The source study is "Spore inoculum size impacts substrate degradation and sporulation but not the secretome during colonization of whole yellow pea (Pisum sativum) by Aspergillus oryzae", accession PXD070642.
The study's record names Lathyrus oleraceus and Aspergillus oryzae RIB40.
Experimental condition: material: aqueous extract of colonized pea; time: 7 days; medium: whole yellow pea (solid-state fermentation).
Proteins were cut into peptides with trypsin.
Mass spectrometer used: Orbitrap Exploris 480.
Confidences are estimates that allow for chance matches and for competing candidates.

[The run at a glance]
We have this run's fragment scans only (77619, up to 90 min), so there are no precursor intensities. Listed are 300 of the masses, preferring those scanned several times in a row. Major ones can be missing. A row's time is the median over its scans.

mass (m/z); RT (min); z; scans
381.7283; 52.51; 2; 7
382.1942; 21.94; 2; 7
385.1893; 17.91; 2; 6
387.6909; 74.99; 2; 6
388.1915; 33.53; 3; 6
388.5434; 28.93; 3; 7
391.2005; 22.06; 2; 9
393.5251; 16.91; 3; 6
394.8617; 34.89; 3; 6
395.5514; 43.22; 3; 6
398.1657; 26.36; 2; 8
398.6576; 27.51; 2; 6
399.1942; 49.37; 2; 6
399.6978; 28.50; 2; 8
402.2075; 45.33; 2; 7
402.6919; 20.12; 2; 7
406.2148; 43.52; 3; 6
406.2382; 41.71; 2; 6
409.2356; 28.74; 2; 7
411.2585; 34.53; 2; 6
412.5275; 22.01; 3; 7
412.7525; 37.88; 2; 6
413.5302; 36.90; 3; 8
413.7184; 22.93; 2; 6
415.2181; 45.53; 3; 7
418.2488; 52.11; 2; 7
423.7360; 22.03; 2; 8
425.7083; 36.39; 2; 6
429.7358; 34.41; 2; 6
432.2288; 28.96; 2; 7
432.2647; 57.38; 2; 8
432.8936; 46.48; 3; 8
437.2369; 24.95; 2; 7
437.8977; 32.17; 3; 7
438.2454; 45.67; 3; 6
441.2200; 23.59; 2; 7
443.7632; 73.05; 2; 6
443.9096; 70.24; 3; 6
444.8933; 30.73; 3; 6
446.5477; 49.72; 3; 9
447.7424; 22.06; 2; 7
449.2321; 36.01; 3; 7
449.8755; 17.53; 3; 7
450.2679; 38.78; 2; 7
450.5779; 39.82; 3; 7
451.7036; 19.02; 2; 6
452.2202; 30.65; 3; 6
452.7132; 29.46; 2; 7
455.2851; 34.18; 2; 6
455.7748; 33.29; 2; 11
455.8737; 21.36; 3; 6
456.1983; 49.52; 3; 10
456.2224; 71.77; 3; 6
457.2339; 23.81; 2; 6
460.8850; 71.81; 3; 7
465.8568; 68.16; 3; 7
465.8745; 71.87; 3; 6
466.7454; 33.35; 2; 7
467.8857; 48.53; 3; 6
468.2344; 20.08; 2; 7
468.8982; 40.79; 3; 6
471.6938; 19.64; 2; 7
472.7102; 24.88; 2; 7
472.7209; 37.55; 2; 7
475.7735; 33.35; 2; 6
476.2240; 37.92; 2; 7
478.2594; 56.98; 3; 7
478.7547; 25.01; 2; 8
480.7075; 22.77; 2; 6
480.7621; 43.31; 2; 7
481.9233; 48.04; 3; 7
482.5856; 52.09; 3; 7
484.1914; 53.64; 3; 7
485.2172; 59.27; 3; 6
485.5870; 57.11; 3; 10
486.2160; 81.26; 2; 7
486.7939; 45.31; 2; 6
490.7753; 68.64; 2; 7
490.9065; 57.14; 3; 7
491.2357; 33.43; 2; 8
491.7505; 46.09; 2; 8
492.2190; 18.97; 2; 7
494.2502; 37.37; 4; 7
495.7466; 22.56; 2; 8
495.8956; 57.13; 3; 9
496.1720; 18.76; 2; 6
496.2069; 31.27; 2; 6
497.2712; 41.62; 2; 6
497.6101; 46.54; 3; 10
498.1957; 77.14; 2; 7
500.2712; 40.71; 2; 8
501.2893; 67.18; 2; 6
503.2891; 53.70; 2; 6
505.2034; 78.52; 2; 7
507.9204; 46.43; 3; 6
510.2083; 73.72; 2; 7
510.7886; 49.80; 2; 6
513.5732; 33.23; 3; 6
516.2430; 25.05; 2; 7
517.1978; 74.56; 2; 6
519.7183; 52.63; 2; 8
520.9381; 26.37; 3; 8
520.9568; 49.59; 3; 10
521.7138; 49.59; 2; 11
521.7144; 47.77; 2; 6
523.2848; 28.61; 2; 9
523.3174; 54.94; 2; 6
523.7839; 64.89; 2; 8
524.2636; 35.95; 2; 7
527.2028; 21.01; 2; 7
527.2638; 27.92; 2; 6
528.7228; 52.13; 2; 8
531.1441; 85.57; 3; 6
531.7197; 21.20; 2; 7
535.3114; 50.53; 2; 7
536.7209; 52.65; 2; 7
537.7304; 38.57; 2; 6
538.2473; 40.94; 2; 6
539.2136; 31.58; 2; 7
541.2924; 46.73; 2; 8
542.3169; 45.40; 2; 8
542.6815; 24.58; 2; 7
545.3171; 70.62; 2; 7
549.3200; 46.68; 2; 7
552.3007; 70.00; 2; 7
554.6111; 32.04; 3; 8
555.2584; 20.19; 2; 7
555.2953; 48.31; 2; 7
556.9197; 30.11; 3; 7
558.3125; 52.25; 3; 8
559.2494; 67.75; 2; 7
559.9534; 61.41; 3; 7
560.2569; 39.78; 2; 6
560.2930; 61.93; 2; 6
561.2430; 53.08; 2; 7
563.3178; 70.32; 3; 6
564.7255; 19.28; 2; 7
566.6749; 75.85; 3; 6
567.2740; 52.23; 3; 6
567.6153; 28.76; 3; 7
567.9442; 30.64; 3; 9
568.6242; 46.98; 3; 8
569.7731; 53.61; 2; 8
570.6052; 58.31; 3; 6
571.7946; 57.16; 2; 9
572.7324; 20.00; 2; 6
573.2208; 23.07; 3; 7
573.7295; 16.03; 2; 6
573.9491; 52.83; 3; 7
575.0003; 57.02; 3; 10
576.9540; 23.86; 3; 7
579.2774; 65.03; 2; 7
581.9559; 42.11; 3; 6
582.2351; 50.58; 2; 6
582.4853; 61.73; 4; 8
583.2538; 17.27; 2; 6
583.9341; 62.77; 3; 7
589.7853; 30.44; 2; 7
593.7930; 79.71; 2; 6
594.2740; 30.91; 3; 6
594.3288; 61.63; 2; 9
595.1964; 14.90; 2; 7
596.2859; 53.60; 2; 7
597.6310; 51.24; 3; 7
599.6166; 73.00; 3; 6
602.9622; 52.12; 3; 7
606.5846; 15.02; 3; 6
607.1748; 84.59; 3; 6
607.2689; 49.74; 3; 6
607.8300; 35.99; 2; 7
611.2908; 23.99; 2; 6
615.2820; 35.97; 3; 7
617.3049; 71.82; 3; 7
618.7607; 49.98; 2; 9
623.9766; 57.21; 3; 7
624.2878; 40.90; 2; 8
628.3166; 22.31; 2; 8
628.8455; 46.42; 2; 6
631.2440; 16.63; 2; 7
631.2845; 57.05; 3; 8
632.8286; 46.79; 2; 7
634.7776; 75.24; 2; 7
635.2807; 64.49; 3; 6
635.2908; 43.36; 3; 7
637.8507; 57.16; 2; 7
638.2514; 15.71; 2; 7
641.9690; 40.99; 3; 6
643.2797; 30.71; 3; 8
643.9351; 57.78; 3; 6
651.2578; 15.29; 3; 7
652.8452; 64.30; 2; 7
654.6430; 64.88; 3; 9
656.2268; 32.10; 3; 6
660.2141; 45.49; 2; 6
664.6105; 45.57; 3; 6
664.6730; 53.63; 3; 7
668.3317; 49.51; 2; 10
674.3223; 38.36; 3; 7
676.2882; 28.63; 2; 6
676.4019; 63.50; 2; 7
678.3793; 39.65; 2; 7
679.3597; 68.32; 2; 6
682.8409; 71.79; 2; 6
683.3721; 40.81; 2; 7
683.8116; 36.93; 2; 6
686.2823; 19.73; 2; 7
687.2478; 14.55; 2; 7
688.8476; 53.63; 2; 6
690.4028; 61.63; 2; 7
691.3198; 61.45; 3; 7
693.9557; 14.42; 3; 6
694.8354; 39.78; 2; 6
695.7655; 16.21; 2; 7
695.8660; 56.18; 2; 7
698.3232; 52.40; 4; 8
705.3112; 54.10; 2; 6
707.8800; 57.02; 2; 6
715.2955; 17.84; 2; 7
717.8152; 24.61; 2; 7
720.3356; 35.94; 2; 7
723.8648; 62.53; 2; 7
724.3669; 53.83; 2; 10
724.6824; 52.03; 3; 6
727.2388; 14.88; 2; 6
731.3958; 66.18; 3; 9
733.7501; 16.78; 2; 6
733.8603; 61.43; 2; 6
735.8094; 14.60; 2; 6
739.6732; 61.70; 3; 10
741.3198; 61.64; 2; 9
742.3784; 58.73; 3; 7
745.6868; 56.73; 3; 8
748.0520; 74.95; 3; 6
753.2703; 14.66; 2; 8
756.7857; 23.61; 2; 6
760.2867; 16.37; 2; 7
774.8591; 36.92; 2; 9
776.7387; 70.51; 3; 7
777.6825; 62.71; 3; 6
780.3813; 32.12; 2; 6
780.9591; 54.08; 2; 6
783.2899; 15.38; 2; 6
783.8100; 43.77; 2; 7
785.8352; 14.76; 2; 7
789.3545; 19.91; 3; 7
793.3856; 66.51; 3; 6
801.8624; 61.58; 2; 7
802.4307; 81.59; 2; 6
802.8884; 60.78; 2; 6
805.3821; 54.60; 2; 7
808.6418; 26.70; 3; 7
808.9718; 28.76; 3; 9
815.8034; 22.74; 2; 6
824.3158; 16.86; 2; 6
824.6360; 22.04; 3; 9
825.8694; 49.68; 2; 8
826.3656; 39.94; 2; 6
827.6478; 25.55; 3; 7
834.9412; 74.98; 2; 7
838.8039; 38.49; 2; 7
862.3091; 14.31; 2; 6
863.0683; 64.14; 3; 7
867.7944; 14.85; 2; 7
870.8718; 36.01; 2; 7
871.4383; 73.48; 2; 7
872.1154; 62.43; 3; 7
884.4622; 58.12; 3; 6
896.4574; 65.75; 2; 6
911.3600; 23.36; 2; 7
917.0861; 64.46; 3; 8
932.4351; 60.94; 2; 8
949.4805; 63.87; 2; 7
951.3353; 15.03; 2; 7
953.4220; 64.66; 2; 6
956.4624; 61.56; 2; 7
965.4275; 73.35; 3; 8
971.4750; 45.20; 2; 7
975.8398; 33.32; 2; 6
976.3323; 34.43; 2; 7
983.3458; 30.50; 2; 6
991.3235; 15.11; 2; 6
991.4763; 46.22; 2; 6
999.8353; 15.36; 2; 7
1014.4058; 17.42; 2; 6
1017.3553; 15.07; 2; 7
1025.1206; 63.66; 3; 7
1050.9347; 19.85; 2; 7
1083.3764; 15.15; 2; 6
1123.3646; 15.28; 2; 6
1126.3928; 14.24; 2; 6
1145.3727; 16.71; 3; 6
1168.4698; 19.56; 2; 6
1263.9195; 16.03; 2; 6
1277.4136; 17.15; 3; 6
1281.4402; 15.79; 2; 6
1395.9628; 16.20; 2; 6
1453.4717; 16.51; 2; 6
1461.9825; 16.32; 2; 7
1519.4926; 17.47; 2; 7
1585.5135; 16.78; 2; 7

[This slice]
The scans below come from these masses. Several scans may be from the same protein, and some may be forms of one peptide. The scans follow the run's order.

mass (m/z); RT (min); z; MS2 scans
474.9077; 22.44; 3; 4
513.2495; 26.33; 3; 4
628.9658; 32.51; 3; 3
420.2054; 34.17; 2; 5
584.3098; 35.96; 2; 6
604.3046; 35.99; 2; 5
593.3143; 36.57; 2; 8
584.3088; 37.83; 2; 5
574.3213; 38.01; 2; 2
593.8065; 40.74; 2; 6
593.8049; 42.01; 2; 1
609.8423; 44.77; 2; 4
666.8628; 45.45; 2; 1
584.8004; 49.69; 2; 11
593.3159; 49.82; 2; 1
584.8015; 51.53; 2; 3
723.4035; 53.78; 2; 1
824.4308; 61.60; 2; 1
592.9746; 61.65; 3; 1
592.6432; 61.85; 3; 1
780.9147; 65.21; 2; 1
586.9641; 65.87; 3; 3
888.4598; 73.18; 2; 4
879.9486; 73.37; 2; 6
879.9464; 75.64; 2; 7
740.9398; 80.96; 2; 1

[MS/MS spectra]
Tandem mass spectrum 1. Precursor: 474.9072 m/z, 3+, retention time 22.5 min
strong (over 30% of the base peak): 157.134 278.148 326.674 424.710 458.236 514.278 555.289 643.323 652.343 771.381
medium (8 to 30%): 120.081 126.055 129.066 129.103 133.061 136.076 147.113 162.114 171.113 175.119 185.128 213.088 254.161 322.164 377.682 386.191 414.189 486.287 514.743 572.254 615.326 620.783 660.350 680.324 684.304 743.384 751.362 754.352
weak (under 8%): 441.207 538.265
Interpreted peaks:
y1	175.12
y4	458.24
y5	555.29
y5 2+	278.15
y6	652.34
y6 2+	326.67
b2	254.16
b4	514.28
b5	643.32
b5 2+	322.16
b6	771.38
b6 2+	386.19
y4-NH3	441.21
y5-NH3	538.27
b6-NH3	754.35
b6-NH3 2+	377.68
a5	615.33
a6	743.38
imm Y	136.08
Shortlist:
#1 RPPYEQPPPGER | firm, 99%
Source protein: DNA, SC011 (AO090011000139, Q2U177)

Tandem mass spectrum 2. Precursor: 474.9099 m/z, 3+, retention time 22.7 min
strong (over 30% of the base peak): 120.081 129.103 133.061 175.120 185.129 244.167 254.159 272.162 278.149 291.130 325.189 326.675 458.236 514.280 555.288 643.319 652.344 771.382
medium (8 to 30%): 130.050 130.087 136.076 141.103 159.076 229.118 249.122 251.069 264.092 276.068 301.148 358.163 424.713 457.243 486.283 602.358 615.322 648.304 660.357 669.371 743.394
The same precursor as scan 1 and at about the same time. Recurring here: scan 1's b5, b6, y1, y4, y5, y5 2+, y6 and y6 2+.
Interpreted peaks:
y1	175.12
y4	458.24
y5	555.29
y5 2+	278.15
y6	652.34
y6 2+	326.68
b2	254.16
b4	514.28
b5	643.32
b6	771.38
a4	486.28
a5	615.32
imm Y	136.08
Shortlist:
#1 RPPYEQPPPGER | firm, 99%
Source protein: DNA, SC011 (AO090011000139, Q2U177)

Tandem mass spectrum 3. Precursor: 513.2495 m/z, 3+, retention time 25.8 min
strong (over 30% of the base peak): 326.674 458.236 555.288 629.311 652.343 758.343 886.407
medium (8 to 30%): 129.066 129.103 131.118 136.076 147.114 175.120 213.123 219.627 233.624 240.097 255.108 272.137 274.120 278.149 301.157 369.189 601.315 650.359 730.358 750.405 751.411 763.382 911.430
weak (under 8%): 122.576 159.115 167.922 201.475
Against scan 2, this peptide measures about 115.02 Da heavier. Recurring here: that scan's y1, y4, y5, y5 2+, y6 and y6 2+. Shifted by that mass: that scan's b4 to 629.31 (b5 here), b5 to 758.34 (b6 here), b6 to 886.41 (b7 here).
Interpreted peaks:
y1	175.12
y4	458.24
y5	555.29
y5 2+	278.15
y6	652.34
y6 2+	326.67
b2	272.14
b3	369.19
b4 2+	233.62
b5	629.31
b6	758.34
b7	886.41
y7-NH3	763.38
b2-NH3	255.11
a6	730.36
imm Y	136.08
Shortlist:
#1 DRPPYEQPPPGER | firm, 99%
Source protein: DNA, SC011 (AO090011000139, Q2U177)

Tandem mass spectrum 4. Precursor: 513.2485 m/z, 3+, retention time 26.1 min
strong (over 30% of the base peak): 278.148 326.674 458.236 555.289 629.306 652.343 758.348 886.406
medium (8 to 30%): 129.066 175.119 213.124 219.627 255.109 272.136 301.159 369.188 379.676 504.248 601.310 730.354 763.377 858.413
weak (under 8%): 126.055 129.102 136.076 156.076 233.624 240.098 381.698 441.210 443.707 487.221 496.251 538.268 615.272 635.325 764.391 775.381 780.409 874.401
Same precursor as scan 3 and at about the same time. Recurring here: scan 3's b6, b7, y1, y4, y5, y5 2+, y6 and y6 2+.
Interpreted peaks:
y1	175.12
y4	458.24
y5	555.29
y5 2+	278.15
y6	652.34
y6 2+	326.67
b2	272.14
b3	369.19
b4 2+	233.62
b5	629.31
b6	758.35
b6 2+	379.68
b7	886.41
b7 2+	443.71
y4-NH3	441.21
y5-NH3	538.27
y7-NH3	763.38
y7-H2O 2+	381.70
b2-NH3	255.11
a5	601.31
a6	730.35
a7	858.41
int PPYE	487.22
imm Y	136.08
Shortlist:
#1 DRPPYEQPPPGER | firm, 99%
Source protein: DNA, SC011 (AO090011000139, Q2U177)

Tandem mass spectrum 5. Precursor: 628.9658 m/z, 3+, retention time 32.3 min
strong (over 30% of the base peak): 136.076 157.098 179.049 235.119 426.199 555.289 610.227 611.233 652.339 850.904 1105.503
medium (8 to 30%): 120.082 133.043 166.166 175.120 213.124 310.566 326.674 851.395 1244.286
Relative to scan 3, the neutral mass is about 347.15 Da heavier. Shared peaks include scan 3's y1, y5, y6 and y6 2+. Shifted by that mass: that scan's b6 to 1105.50 (b9 here).
Interpreted peaks:
y1	175.12
y5	555.29
y6	652.34
y6 2+	326.67
y14 2+	850.90
b9	1105.50
a2	157.10
imm Y	136.08
Shortlist:
#1 SPYDRPPYEQPPPGER | good, 90%
Source protein: DNA, SC011 (AO090011000139, Q2U177)

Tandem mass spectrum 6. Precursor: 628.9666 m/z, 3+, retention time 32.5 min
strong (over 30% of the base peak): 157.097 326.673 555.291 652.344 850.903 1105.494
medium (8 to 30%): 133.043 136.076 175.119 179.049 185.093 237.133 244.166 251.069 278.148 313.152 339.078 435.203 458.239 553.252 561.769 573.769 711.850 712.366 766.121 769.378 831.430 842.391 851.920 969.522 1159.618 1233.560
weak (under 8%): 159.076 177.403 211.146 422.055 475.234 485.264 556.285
Same precursor as scan 5 and at about the same time. Recurring here: scan 5's b9, y1, y5, y6, y6 2+ and y14 2+.
Interpreted peaks:
y1	175.12
y4	458.24
y5	555.29
y5 2+	278.15
y6	652.34
y6 2+	326.67
y12 2+	711.85
y13 2+	769.38
y14 2+	850.90
b2	185.09
b9	1105.49
b9 2+	553.25
b10	1233.56
y14-NH3 2+	842.39
a2	157.10
imm Y	136.08
Shortlist:
#1 SPYDRPPYEQPPPGER | firm, 99%
Source protein: DNA, SC011 (AO090011000139, Q2U177)

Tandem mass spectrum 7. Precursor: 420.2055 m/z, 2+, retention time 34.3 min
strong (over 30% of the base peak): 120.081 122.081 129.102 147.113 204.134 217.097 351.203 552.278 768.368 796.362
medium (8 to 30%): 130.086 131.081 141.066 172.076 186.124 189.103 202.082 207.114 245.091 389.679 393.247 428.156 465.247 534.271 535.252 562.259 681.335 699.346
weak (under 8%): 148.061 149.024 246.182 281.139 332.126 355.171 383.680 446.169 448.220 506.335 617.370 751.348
Interpreted peaks: none
Shortlist: unidentified

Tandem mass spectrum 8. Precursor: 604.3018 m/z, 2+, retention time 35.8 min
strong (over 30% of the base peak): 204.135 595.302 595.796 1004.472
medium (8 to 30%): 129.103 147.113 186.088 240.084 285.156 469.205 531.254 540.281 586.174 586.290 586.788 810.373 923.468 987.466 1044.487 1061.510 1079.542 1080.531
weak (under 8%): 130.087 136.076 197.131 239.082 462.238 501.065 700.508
Interpreted peaks:
y1	147.11
y2	204.14
y5	469.21
y8	810.37
y9	923.47
y9 2+	462.24
y11	1079.54
y11 2+	540.28
b2	186.09
b3	285.16
b10	1004.47
b11	1061.51
y1-H2O	129.10
y1-NH3	130.09
b10-NH3	987.47
b11-NH3	1044.49
precursor-H2O 2+	595.30
precursor-NH3 2+	595.80
Shortlist:
#1 QGVLNNIGADGK and a sodium ion in place of a proton (+21.982 Da), position not fixed by the fragments | good, 90%
Source protein: glucan 1,4-alpha-glucosidase (AO090003000321, Q2ULP9)

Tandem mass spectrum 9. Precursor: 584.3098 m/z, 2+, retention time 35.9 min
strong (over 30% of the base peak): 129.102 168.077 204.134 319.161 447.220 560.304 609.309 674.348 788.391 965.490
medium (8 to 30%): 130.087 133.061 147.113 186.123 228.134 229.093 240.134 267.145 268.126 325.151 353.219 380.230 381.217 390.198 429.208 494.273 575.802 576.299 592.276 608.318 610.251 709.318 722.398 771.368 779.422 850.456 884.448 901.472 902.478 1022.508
Interpreted peaks: none
Shortlist: not identified

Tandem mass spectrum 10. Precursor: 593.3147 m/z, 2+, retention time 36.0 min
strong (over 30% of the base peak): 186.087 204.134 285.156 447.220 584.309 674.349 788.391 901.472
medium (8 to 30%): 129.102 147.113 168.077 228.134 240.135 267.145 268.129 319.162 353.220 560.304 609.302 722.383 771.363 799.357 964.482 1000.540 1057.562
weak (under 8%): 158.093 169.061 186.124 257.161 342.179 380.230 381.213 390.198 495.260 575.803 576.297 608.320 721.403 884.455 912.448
Against scan 8, the neutral mass is about 21.97 Da lighter. The peaks in common include scan 8's b2, b3, y1 and y2. Moved by the same mass: that scan's y5 to 447.22, y8 to 788.39, y11 to 1057.56.
Interpreted peaks:
y1	147.11
y2	204.13
y3	319.16
y4	390.20
y5	447.22
y6	560.30
y7	674.35
y8	788.39
y9	901.47
y10	1000.54
y11	1057.56
b2	186.09
b3	285.16
y1-H2O	129.10
y2-H2O	186.12
y8-NH3	771.36
y9-NH3	884.46
b2-H2O	168.08
b2-NH3	169.06
b3-H2O	267.15
b3-NH3	268.13
b4-H2O	380.23
b4-NH3	381.21
b5-NH3	495.26
b6-H2O	608.32
b6-NH3	609.30
b7-H2O	721.40
b7-NH3	722.38
b10-H2O	964.48
a2	158.09
a3	257.16
precursor-H2O 2+	584.31
int LN	228.13
int LNN	342.18
Shortlist:
#1 QGVLNNIGADGK | firm, 99%
Source protein: glucan 1,4-alpha-glucosidase (AO090003000321, Q2ULP9)

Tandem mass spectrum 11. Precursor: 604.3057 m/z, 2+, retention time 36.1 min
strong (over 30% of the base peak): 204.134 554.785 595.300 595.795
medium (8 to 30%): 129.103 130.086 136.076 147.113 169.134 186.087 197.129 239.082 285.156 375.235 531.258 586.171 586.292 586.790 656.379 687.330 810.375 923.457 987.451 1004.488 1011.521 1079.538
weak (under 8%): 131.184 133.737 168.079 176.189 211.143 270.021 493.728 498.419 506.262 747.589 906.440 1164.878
The same precursor as scan 8 and at about the same time. Shared peaks include that scan's b2, b3, b10, y1, y2, y8, y9 and y11.
Interpreted peaks:
y1	147.11
y2	204.13
y8	810.38
y9	923.46
y11	1079.54
b2	186.09
b3	285.16
b10	1004.49
y1-H2O	129.10
y1-NH3	130.09
y9-NH3	906.44
b2-H2O	168.08
b10-NH3	987.45
precursor-H2O 2+	595.30
precursor-NH3 2+	595.80
Shortlist:
#1 QGVLNNIGADGK with a sodium ion in place of a proton (+21.982 Da); the site is not settled | good, 90%
Source protein: glucan 1,4-alpha-glucosidase (AO090003000321, Q2ULP9)

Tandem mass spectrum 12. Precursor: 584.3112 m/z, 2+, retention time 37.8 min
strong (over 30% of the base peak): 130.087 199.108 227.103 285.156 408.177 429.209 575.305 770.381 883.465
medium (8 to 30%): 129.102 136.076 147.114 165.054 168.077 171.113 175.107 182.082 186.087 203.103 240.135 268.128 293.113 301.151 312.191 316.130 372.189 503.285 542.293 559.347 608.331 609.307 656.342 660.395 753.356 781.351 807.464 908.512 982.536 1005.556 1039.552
Relative to scan 10, this peptide measures about 18.01 Da lighter. The peaks in common include that scan's b2, b3 and y1. Moved by the same mass: scan 10's y3 to 301.15, y4 to 372.19, y5 to 429.21, y6 to 542.29, y7 to 656.34.
Interpreted peaks:
y1	147.11
y3	301.15
y4	372.19
y5	429.21
y6	542.29
y7	656.34
y8	770.38
y9	883.47
y10	982.54
y11	1039.55
b2	186.09
b3	285.16
y1-H2O	129.10
y1-NH3	130.09
y8-NH3	753.36
b2-H2O	168.08
b3-NH3	268.13
b6-NH3	609.31
precursor-H2O 2+	575.31
int IG	171.11
Shortlist:
#1 QGVLNNIGAD[-18.0106]GK | good, 85%
#2 something unlisted | speculative, 15%
Source protein: glucan 1,4-alpha-glucosidase (AO090003000321, Q2ULP9)

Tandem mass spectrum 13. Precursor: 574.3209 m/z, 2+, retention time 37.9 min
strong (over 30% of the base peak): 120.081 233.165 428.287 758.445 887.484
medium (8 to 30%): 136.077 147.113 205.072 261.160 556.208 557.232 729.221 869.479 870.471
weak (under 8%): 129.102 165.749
Interpreted peaks:
y1	147.11
y4	428.29
y7	758.45
y8	887.48
b2	261.16
y1-H2O	129.10
y8-H2O	869.48
a2	233.17
imm F	120.08
Shortlist:
#1 FIETQTPIAK | good, 90%
Source protein: glucan 1,4-alpha-glucosidase (AO090003000321, Q2ULP9)

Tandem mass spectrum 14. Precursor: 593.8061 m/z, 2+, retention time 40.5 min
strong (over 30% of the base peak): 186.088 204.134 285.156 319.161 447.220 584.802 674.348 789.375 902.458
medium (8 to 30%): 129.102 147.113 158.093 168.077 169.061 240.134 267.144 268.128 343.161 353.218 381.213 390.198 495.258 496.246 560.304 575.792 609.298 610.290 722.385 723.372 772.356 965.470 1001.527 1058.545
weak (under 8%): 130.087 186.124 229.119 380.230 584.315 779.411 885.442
Compared with scan 10, this peptide measures about 0.98 Da heavier. Shared peaks include that scan's b3, y1, y2, y3, y4, y5, y6 and y7. Moved by the same mass: that scan's y8 to 789.38, y9 to 902.46, y10 to 1001.53, y11 to 1058.55.
Interpreted peaks:
y1	147.11
y2	204.13
y3	319.16
y4	390.20
y5	447.22
y6	560.30
y7	674.35
y8	789.38
y9	902.46
y10	1001.53
y11	1058.55
b2	186.09
b3	285.16
y1-H2O	129.10
y1-NH3	130.09
y2-H2O	186.12
b2-H2O	168.08
b2-NH3	169.06
b3-H2O	267.14
b3-NH3	268.13
b4-H2O	380.23
b4-NH3	381.21
b5-H2O	495.26
b6-H2O	609.30
b6-NH3	610.29
b7-H2O	722.39
b7-NH3	723.37
b8-H2O	779.41
b10-H2O	965.47
a2	158.09
precursor-H2O 2+	584.80
int LN[+0.9840]	229.12
int LN[+0.9840]N	343.16
Shortlist:
#1 QGVLN[+0.9840]NIGADGK | good, 95%
Source protein: glucan 1,4-alpha-glucosidase (AO090003000321, Q2ULP9)

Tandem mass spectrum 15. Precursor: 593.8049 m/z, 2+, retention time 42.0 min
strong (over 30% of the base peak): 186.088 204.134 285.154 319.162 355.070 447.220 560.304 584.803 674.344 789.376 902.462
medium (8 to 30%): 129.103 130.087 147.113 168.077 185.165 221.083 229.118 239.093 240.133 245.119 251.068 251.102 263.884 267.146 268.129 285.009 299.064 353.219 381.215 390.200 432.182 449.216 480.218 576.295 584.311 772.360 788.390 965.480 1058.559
Same precursor as scan 14, but 2 min later. Shared peaks include scan 14's y3, y4, y5, y6, y7, y8, y9 and y11.
Interpreted peaks:
y1	147.11
y2	204.13
y3	319.16
y4	390.20
y5	447.22
y6	560.30
y7	674.34
y8	789.38
y9	902.46
y11	1058.56
b2	186.09
b3	285.15
y1-H2O	129.10
y1-NH3	130.09
y8-NH3	772.36
b2-H2O	168.08
b3-H2O	267.15
b3-NH3	268.13
b4-NH3	381.22
b10-H2O	965.48
precursor-H2O 2+	584.80
int LN[+0.9840]	229.12
Shortlist:
#1 QGVLN[+0.9840]NIGADGK | good, 95%
#2 QGVLNN[+0.9840]IGADGK | speculative, 5%
Source protein: glucan 1,4-alpha-glucosidase (AO090003000321, Q2ULP9)

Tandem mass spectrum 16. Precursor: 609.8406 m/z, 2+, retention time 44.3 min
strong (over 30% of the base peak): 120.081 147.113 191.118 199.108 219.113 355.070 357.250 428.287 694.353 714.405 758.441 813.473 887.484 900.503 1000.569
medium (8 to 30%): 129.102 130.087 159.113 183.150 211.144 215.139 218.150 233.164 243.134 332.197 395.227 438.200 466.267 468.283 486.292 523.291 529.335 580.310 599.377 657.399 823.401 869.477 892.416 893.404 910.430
Against scan 13, this peptide measures about 71.04 Da heavier. Shared peaks include scan 13's y1, y4, y7 and y8. Moved by the same mass: scan 13's b2 to 332.20 (b3 here).
Interpreted peaks:
y1	147.11
y2	218.15
y4	428.29
y5	529.34
y6	657.40
y7	758.44
y8	887.48
y9	1000.57
b2	219.11
b3	332.20
y1-H2O	129.10
y1-NH3	130.09
y8-H2O	869.48
a2	191.12
int PI-CO	183.15
int TP	199.11
int PI	211.14
int IE-CO	215.14
int IE	243.13
imm F	120.08
Shortlist:
#1 AFIETQTPIAK | firm, 99%
Source protein: glucan 1,4-alpha-glucosidase (AO090003000321, Q2ULP9)

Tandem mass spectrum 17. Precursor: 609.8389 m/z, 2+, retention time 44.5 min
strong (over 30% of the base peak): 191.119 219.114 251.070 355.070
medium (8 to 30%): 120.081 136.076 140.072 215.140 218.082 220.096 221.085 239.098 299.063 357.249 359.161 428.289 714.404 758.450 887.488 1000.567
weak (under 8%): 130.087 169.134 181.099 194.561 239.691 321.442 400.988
Same precursor as scan 16 and at about the same time. Recurring here: scan 16's b2, y4, y7, y8 and y9.
Interpreted peaks:
y4	428.29
y7	758.45
y8	887.49
y9	1000.57
b2	219.11
y1-NH3	130.09
a2	191.12
imm F	120.08
Shortlist:
#1 AFIETQTPIAK | good, 90%
Source protein: glucan 1,4-alpha-glucosidase (AO090003000321, Q2ULP9)

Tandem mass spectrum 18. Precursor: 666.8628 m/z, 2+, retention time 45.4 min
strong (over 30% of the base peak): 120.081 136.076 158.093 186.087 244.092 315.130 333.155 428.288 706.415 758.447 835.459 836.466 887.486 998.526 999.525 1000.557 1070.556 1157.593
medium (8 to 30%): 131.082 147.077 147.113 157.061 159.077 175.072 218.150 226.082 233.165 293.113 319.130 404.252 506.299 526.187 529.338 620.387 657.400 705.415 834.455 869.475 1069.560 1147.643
Relative to scan 16, this peptide measures about 114.04 Da heavier. Shared peaks include scan 16's y1, y2, y4, y5, y6, y7, y8 and y9. Moved by the same mass: that scan's b2 to 333.16 (b3 here).
Interpreted peaks:
y1	147.11
y2	218.15
y4	428.29
y5	529.34
y6	657.40
y7	758.45
y8	887.49
y9	1000.56
y10	1147.64
b2	186.09
b3	333.16
y8-H2O	869.48
a2	158.09
imm F	120.08
Shortlist:
#1 NAFIETQTPIAK | firm, 99%
Source protein: glucan 1,4-alpha-glucosidase (AO090003000321, Q2ULP9)

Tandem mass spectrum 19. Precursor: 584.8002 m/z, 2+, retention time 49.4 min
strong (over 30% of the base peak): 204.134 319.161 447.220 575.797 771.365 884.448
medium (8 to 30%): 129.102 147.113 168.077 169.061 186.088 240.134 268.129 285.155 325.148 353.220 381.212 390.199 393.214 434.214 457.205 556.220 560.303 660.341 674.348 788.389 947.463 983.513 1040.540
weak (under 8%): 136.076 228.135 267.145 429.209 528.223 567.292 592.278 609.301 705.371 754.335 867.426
Compared with scan 10, the neutral mass is about 17.03 Da lighter. Shared peaks include that scan's y1, y2, y3, y4, y5, y6, y7 and y8. Shifted by that mass: that scan's b2 to 169.06, b3 to 268.13.
Interpreted peaks:
y1	147.11
y2	204.13
y3	319.16
y4	390.20
y5	447.22
y6	560.30
y7	674.35
y8	788.39
b2	169.06
b3	268.13
b4	381.21
b6	609.30
y1-H2O	129.10
y5-H2O	429.21
y8-NH3	771.37
y9-NH3	884.45
y10-NH3	983.51
y11-NH3	1040.54
b6-NH3	592.28
b10-H2O	947.46
a3	240.13
a4	353.22
precursor-H2O 2+	575.80
int LN	228.14
int NIG	285.16
Shortlist:
#1 [-17.0265]-QGVLNNIGADGK | firm, 99%
Source protein: glucan 1,4-alpha-glucosidase (AO090003000321, Q2ULP9)

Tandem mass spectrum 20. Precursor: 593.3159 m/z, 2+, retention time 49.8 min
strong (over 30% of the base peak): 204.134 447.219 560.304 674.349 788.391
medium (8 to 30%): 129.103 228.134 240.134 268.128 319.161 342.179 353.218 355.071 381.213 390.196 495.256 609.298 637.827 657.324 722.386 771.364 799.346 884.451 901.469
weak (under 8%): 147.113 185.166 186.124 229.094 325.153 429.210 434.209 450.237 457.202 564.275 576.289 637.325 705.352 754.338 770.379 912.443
The same precursor as scan 10, but 14 min later. The peaks in common include scan 10's y2, y3, y4, y5, y6, y7, y8 and y9.
Interpreted peaks:
y1	147.11
y2	204.13
y3	319.16
y4	390.20
y5	447.22
y6	560.30
y7	674.35
y8	788.39
y9	901.47
y1-H2O	129.10
y2-H2O	186.12
y5-H2O	429.21
y7-NH3	657.32
y8-H2O	770.38
y8-NH3	771.36
y9-NH3	884.45
b3-NH3	268.13
b4-NH3	381.21
b5-NH3	495.26
b6-NH3	609.30
b7-NH3	722.39
int LN	228.13
int NN	229.09
int LNN	342.18
Shortlist:
#1 QGVLNNIGADGK | firm, 99%
Source protein: glucan 1,4-alpha-glucosidase (AO090003000321, Q2ULP9)

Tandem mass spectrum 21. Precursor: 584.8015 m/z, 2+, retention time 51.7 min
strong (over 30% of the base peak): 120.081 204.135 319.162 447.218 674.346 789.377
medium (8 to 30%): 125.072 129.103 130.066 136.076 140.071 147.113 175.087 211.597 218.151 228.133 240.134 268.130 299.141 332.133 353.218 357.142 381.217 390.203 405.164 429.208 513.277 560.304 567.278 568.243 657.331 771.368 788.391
Same precursor as scan 19, but 2 min later. Recurring here: that scan's y1, y2, y3, y4, y5, y6, y7 and y8.
Interpreted peaks:
y1	147.11
y2	204.14
y3	319.16
y4	390.20
y5	447.22
y6	560.30
y7	674.35
y8	788.39
b3	268.13
b4	381.22
y1-H2O	129.10
y5-H2O	429.21
y7-NH3	657.33
y8-NH3	771.37
a3	240.13
a4	353.22
int LN	228.13
Shortlist:
#1 [-17.0265]-QGVLNNIGADGK | firm, 99%
Source protein: glucan 1,4-alpha-glucosidase (AO090003000321, Q2ULP9)

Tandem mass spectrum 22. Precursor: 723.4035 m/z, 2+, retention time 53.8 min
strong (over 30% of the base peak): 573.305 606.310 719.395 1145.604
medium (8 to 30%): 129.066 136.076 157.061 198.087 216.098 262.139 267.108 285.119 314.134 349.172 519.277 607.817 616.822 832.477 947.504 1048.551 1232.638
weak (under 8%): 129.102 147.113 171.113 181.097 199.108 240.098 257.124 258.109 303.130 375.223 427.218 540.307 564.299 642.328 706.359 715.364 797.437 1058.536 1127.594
Interpreted peaks:
y1	147.11
y1-H2O	129.10
Shortlist:
#1 LNAFIETQTPIAK | speculative, 30%
#2 QVRKGIQEMIDK at M+1 | speculative, 25%
#3 something unlisted | tentative, 45%
Source protein: glucan 1,4-alpha-glucosidase (AO090003000321, Q2ULP9), if the peptide is right

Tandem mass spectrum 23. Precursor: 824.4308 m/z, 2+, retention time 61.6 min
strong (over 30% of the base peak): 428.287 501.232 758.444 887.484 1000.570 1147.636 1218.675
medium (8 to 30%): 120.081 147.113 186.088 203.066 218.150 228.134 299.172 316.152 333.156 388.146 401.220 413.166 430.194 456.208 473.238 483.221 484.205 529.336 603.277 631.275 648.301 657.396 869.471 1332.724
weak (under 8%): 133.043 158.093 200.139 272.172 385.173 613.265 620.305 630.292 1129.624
Against scan 18, the neutral mass is about 315.14 Da heavier. Recurring here: scan 18's y2, y4, y5, y6, y7, y8, y9 and y10. Moved by the same mass: scan 18's b2 to 501.23 (b5 here), b3 to 648.30 (b6 here).
Interpreted peaks:
y1	147.11
y2	218.15
y4	428.29
y5	529.34
y6	657.40
y7	758.44
y8	887.48
y9	1000.57
y10	1147.64
y11	1218.68
y12	1332.72
b2	203.07
b3	316.15
b4	430.19
b5	501.23
b6	648.30
y2-H2O	200.14
y8-H2O	869.47
y10-H2O	1129.62
b4-NH3	413.17
b5-H2O	483.22
b5-NH3	484.21
b6-H2O	630.29
b6-NH3	631.28
a5	473.24
a6	620.31
int NA-CO	158.09
int NA	186.09
int LN	228.13
int LNA	299.17
int NAF	333.16
imm F	120.08
Shortlist:
#1 SDLNAFIETQTPIAK | firm, 99%
Source protein: glucan 1,4-alpha-glucosidase (AO090003000321, Q2ULP9)

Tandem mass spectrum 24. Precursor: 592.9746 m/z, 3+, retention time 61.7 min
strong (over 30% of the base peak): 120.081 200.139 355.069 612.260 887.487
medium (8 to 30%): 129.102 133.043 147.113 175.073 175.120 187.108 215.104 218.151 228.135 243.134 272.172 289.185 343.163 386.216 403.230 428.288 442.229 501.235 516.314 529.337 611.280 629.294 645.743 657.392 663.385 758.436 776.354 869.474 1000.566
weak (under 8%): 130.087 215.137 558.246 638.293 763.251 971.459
Interpreted peaks:
y1	147.11
y2	218.15
y4	428.29
y5	529.34
y6	657.39
y7	758.44
y8	887.49
y9	1000.57
b5	558.25
b6	629.29
b7	776.35
y1-H2O	129.10
y1-NH3	130.09
y2-H2O	200.14
y8-H2O	869.47
b6-H2O	611.28
b6-NH3	612.26
int LN	228.14
int IE	243.13
int DLN	343.16
imm F	120.08
Shortlist:
#1 QSDLNAFIETQTPIAK at M+1 | firm, 99%
Source protein: glucan 1,4-alpha-glucosidase (AO090003000321, Q2ULP9)

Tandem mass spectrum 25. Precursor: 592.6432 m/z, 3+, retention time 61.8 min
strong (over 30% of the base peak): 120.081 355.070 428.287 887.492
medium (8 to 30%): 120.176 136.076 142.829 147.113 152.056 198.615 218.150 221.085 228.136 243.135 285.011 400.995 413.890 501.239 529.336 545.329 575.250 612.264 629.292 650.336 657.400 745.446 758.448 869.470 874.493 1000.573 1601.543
Relative to scan 23, the neutral mass is about 128.06 Da heavier. Recurring here: scan 23's y1, y2, y4, y5, y6, y7, y8 and y9. Shifted by that mass: scan 23's b5 to 629.29 (b6 here).
Interpreted peaks:
y1	147.11
y2	218.15
y4	428.29
y5	529.34
y6	657.40
y7	758.45
y8	887.49
y9	1000.57
b6	629.29
y8-H2O	869.47
b6-NH3	612.26
int LN	228.14
int IE	243.14
imm F	120.08
Shortlist:
#1 QSDLNAFIETQTPIAK | firm, 99%
Source protein: glucan 1,4-alpha-glucosidase (AO090003000321, Q2ULP9)

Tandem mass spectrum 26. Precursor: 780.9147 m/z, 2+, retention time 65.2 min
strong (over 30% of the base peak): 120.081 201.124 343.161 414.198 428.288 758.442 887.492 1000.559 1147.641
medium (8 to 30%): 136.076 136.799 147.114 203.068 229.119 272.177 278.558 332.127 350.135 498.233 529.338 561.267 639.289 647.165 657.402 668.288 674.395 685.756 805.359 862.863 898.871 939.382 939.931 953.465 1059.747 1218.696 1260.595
Compared with scan 23, this peptide measures about 87.03 Da lighter. The peaks in common include scan 23's y4, y5, y6, y7, y8, y9, y10 and y11. Shifted by that mass: that scan's b3 to 229.12 (b2 here), b4 to 343.16 (b3 here), b5 to 414.20 (b4 here), b6 to 561.27 (b5 here).
Interpreted peaks:
y1	147.11
y4	428.29
y5	529.34
y6	657.40
y7	758.44
y8	887.49
y9	1000.56
y10	1147.64
y11	1218.70
b2	229.12
b3	343.16
b4	414.20
b5	561.27
a2	201.12
imm F	120.08
Shortlist:
#1 DLNAFIETQTPIAK | firm, 99%
Source protein: glucan 1,4-alpha-glucosidase (AO090003000321, Q2ULP9)

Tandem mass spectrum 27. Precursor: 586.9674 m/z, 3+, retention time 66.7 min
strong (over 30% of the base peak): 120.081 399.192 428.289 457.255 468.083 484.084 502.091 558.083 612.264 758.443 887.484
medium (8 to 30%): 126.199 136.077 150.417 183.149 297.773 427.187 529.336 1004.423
Against scan 25, this peptide measures about 17.03 Da lighter. Shared peaks include that scan's y4, y5, y7 and y8. Shifted by that mass: scan 25's b6 to 612.26.
Interpreted peaks:
y4	428.29
y5	529.34
y7	758.44
y8	887.48
b4	427.19
b6	612.26
a4	399.19
imm F	120.08
Shortlist:
#1 [-17.0265]-QSDLNAFIETQTPIAK | good, 90%
Source protein: glucan 1,4-alpha-glucosidase (AO090003000321, Q2ULP9)

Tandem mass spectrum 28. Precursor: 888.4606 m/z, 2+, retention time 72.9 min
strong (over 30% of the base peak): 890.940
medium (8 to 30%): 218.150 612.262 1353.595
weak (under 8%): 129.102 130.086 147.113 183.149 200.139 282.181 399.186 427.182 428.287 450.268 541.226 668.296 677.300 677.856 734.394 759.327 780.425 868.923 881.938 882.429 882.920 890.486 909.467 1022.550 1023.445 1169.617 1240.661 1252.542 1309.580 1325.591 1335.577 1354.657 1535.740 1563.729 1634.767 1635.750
The same neutral mass as scan 25, in a different charge state, but 11 min later. Recurring here: that scan's y1, y2 and y4.
Interpreted peaks:
y1	147.11
y2	218.15
y4	428.29
y1-H2O	129.10
y1-NH3	130.09
y2-H2O	200.14
b4-NH3	427.18
b5-NH3	541.23
b6-NH3	612.26
b7-NH3	759.33
Shortlist:
#1 QSDLNAFIETQTPIAK | tentative, 60%
#2 something unlisted | tentative, 40%
Source protein: glucan 1,4-alpha-glucosidase (AO090003000321, Q2ULP9), if the peptide is right

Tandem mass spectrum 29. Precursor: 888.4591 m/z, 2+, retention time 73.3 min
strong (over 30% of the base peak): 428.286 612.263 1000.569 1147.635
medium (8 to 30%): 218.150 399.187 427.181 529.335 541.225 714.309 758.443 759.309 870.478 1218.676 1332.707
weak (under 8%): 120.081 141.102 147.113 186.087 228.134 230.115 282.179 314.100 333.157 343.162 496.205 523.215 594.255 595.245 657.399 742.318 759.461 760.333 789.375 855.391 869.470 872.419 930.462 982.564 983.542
Same neutral mass as scan 25, in a different charge state, but 11 min later. Shared peaks include that scan's y1, y2, y4, y5, y6, y7 and y9.
Interpreted peaks:
y1	147.11
y2	218.15
y4	428.29
y5	529.34
y6	657.40
y7	758.44
y9	1000.57
y10	1147.64
y11	1218.68
y12	1332.71
y8-H2O	869.47
y9-H2O	982.56
y9-NH3	983.54
b3-NH3	314.10
b4-NH3	427.18
b5-NH3	541.23
b6-NH3	612.26
b8-NH3	872.42
int NA	186.09
int LN	228.13
int TQ	230.12
int PIA	282.18
int NAF	333.16
int DLN	343.16
imm F	120.08
Shortlist:
#1 QSDLNAFIETQTPIAK | firm, 99%
Source protein: glucan 1,4-alpha-glucosidase (AO090003000321, Q2ULP9)

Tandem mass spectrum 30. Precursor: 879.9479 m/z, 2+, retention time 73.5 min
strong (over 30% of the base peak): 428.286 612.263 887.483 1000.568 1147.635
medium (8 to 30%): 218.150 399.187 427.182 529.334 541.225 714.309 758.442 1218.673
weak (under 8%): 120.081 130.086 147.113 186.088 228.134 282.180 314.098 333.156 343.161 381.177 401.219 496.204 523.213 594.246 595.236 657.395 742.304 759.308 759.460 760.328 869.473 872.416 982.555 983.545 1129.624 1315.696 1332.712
The same neutral mass as scan 27, in a different charge state, but 7 min later. Recurring here: that scan's b4, b6, y4, y5, y7 and y8.
Interpreted peaks:
y1	147.11
y2	218.15
y4	428.29
y5	529.33
y6	657.40
y7	758.44
y8	887.48
y9	1000.57
y10	1147.64
y11	1218.67
y12	1332.71
b3	314.10
b4	427.18
b5	541.23
b6	612.26
b8	872.42
y1-NH3	130.09
y8-H2O	869.47
y9-H2O	982.56
y9-NH3	983.55
y10-H2O	1129.62
y12-NH3	1315.70
b5-H2O	523.21
b6-H2O	594.25
b6-NH3	595.24
b7-NH3	742.30
a4	399.19
int NA	186.09
int LN	228.13
int PIA	282.18
int NAF	333.16
int DLN	343.16
imm F	120.08
Shortlist:
#1 [-17.0265]-QSDLNAFIETQTPIAK | firm, 99%
Source protein: glucan 1,4-alpha-glucosidase (AO090003000321, Q2ULP9)

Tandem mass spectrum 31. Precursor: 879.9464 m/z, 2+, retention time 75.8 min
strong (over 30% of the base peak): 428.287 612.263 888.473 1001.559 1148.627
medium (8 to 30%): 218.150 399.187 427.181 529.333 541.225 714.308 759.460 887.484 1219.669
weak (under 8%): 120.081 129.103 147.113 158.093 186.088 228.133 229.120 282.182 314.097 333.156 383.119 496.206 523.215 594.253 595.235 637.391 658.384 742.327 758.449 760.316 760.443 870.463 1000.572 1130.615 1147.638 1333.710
Same neutral mass as scan 27, at another charge, but 9 min later. Shared peaks include scan 27's b4, b6, y4, y5, y7 and y8.
Interpreted peaks:
y1	147.11
y2	218.15
y4	428.29
y5	529.33
y7	758.45
y8	887.48
y9	1000.57
y10	1147.64
b3	314.10
b4	427.18
b5	541.23
b6	612.26
y1-H2O	129.10
y8-NH3	870.46
y10-NH3	1130.62
b5-H2O	523.22
b6-H2O	594.25
b6-NH3	595.24
a4	399.19
int NA-CO	158.09
int NA	186.09
int LN	228.13
int DL	229.12
int PIA	282.18
int NAF	333.16
imm F	120.08
Shortlist:
#1 [-17.0265]-QSDLNAFIETQTPIAK | firm, 99%
Source protein: glucan 1,4-alpha-glucosidase (AO090003000321, Q2ULP9)

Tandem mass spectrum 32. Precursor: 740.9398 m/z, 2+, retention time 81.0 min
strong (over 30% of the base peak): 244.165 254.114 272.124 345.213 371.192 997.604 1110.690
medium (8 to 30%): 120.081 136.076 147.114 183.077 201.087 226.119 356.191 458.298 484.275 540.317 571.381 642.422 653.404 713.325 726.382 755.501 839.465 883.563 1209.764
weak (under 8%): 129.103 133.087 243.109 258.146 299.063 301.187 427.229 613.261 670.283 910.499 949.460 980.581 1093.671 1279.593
Interpreted peaks: none
Shortlist: not identified

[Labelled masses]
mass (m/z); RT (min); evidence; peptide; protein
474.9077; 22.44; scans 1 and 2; RPPYEQPPPGER; DNA, SC011 (Q2U177)
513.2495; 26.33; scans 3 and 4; DRPPYEQPPPGER; DNA, SC011 (Q2U177)
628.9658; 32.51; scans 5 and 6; SPYDRPPYEQPPPGER; DNA, SC011 (Q2U177)
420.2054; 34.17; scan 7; not assigned; -
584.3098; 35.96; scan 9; not assigned; -
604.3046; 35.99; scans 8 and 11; QGVLNNIGADGK, carrying a sodium ion in place of a proton (+21.982 Da) at an undetermined site; glucan 1,4-alpha-glucosidase (Q2ULP9)
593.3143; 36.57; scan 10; QGVLNNIGADGK; glucan 1,4-alpha-glucosidase (Q2ULP9)
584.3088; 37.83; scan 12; QGVLNNIGAD[-18.0106]GK; glucan 1,4-alpha-glucosidase (Q2ULP9)
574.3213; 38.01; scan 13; FIETQTPIAK; glucan 1,4-alpha-glucosidase (Q2ULP9)
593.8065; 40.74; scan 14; QGVLN[+0.9840]NIGADGK; glucan 1,4-alpha-glucosidase (Q2ULP9)
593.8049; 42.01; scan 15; QGVLN[+0.9840]NIGADGK (site uncertain); glucan 1,4-alpha-glucosidase (Q2ULP9)
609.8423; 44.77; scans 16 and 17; AFIETQTPIAK; glucan 1,4-alpha-glucosidase (Q2ULP9)
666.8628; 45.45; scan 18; NAFIETQTPIAK; glucan 1,4-alpha-glucosidase (Q2ULP9)
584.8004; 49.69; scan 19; [-17.0265]-QGVLNNIGADGK; glucan 1,4-alpha-glucosidase (Q2ULP9)
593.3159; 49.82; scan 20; QGVLNNIGADGK; glucan 1,4-alpha-glucosidase (Q2ULP9)
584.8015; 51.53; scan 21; [-17.0265]-QGVLNNIGADGK; glucan 1,4-alpha-glucosidase (Q2ULP9)
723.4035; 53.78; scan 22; LNAFIETQTPIAK (only a guess); glucan 1,4-alpha-glucosidase (Q2ULP9), if the peptide is right
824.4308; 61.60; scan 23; SDLNAFIETQTPIAK; glucan 1,4-alpha-glucosidase (Q2ULP9)
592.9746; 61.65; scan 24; QSDLNAFIETQTPIAK at M+1; glucan 1,4-alpha-glucosidase (Q2ULP9)
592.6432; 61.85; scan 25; QSDLNAFIETQTPIAK; glucan 1,4-alpha-glucosidase (Q2ULP9)
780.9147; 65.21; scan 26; DLNAFIETQTPIAK; glucan 1,4-alpha-glucosidase (Q2ULP9)
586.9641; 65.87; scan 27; [-17.0265]-QSDLNAFIETQTPIAK; glucan 1,4-alpha-glucosidase (Q2ULP9)
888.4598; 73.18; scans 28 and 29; QSDLNAFIETQTPIAK; glucan 1,4-alpha-glucosidase (Q2ULP9)
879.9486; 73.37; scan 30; [-17.0265]-QSDLNAFIETQTPIAK; glucan 1,4-alpha-glucosidase (Q2ULP9)
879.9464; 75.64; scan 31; [-17.0265]-QSDLNAFIETQTPIAK; glucan 1,4-alpha-glucosidase (Q2ULP9)
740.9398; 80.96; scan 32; not assigned; -

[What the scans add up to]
- Scans 1, 2, 3, 4, 5 and 6: 3 peptides of DNA, SC011 (AO090011000139, Q2U177). These scans cover residues 94-109 of its 334 residues.
- Scans 8, 10, 11, 12, 13, 14, 15, 16, 17, 18, 19, 20, 21, 23, 24, 25, 26, 27, 29, 30 and 31: 7 peptides of glucan 1,4-alpha-glucosidase (AO090003000321, Q2ULP9). These scans cover residues 27-54 of its 493 residues. Scans 22 and 28 may belong here too.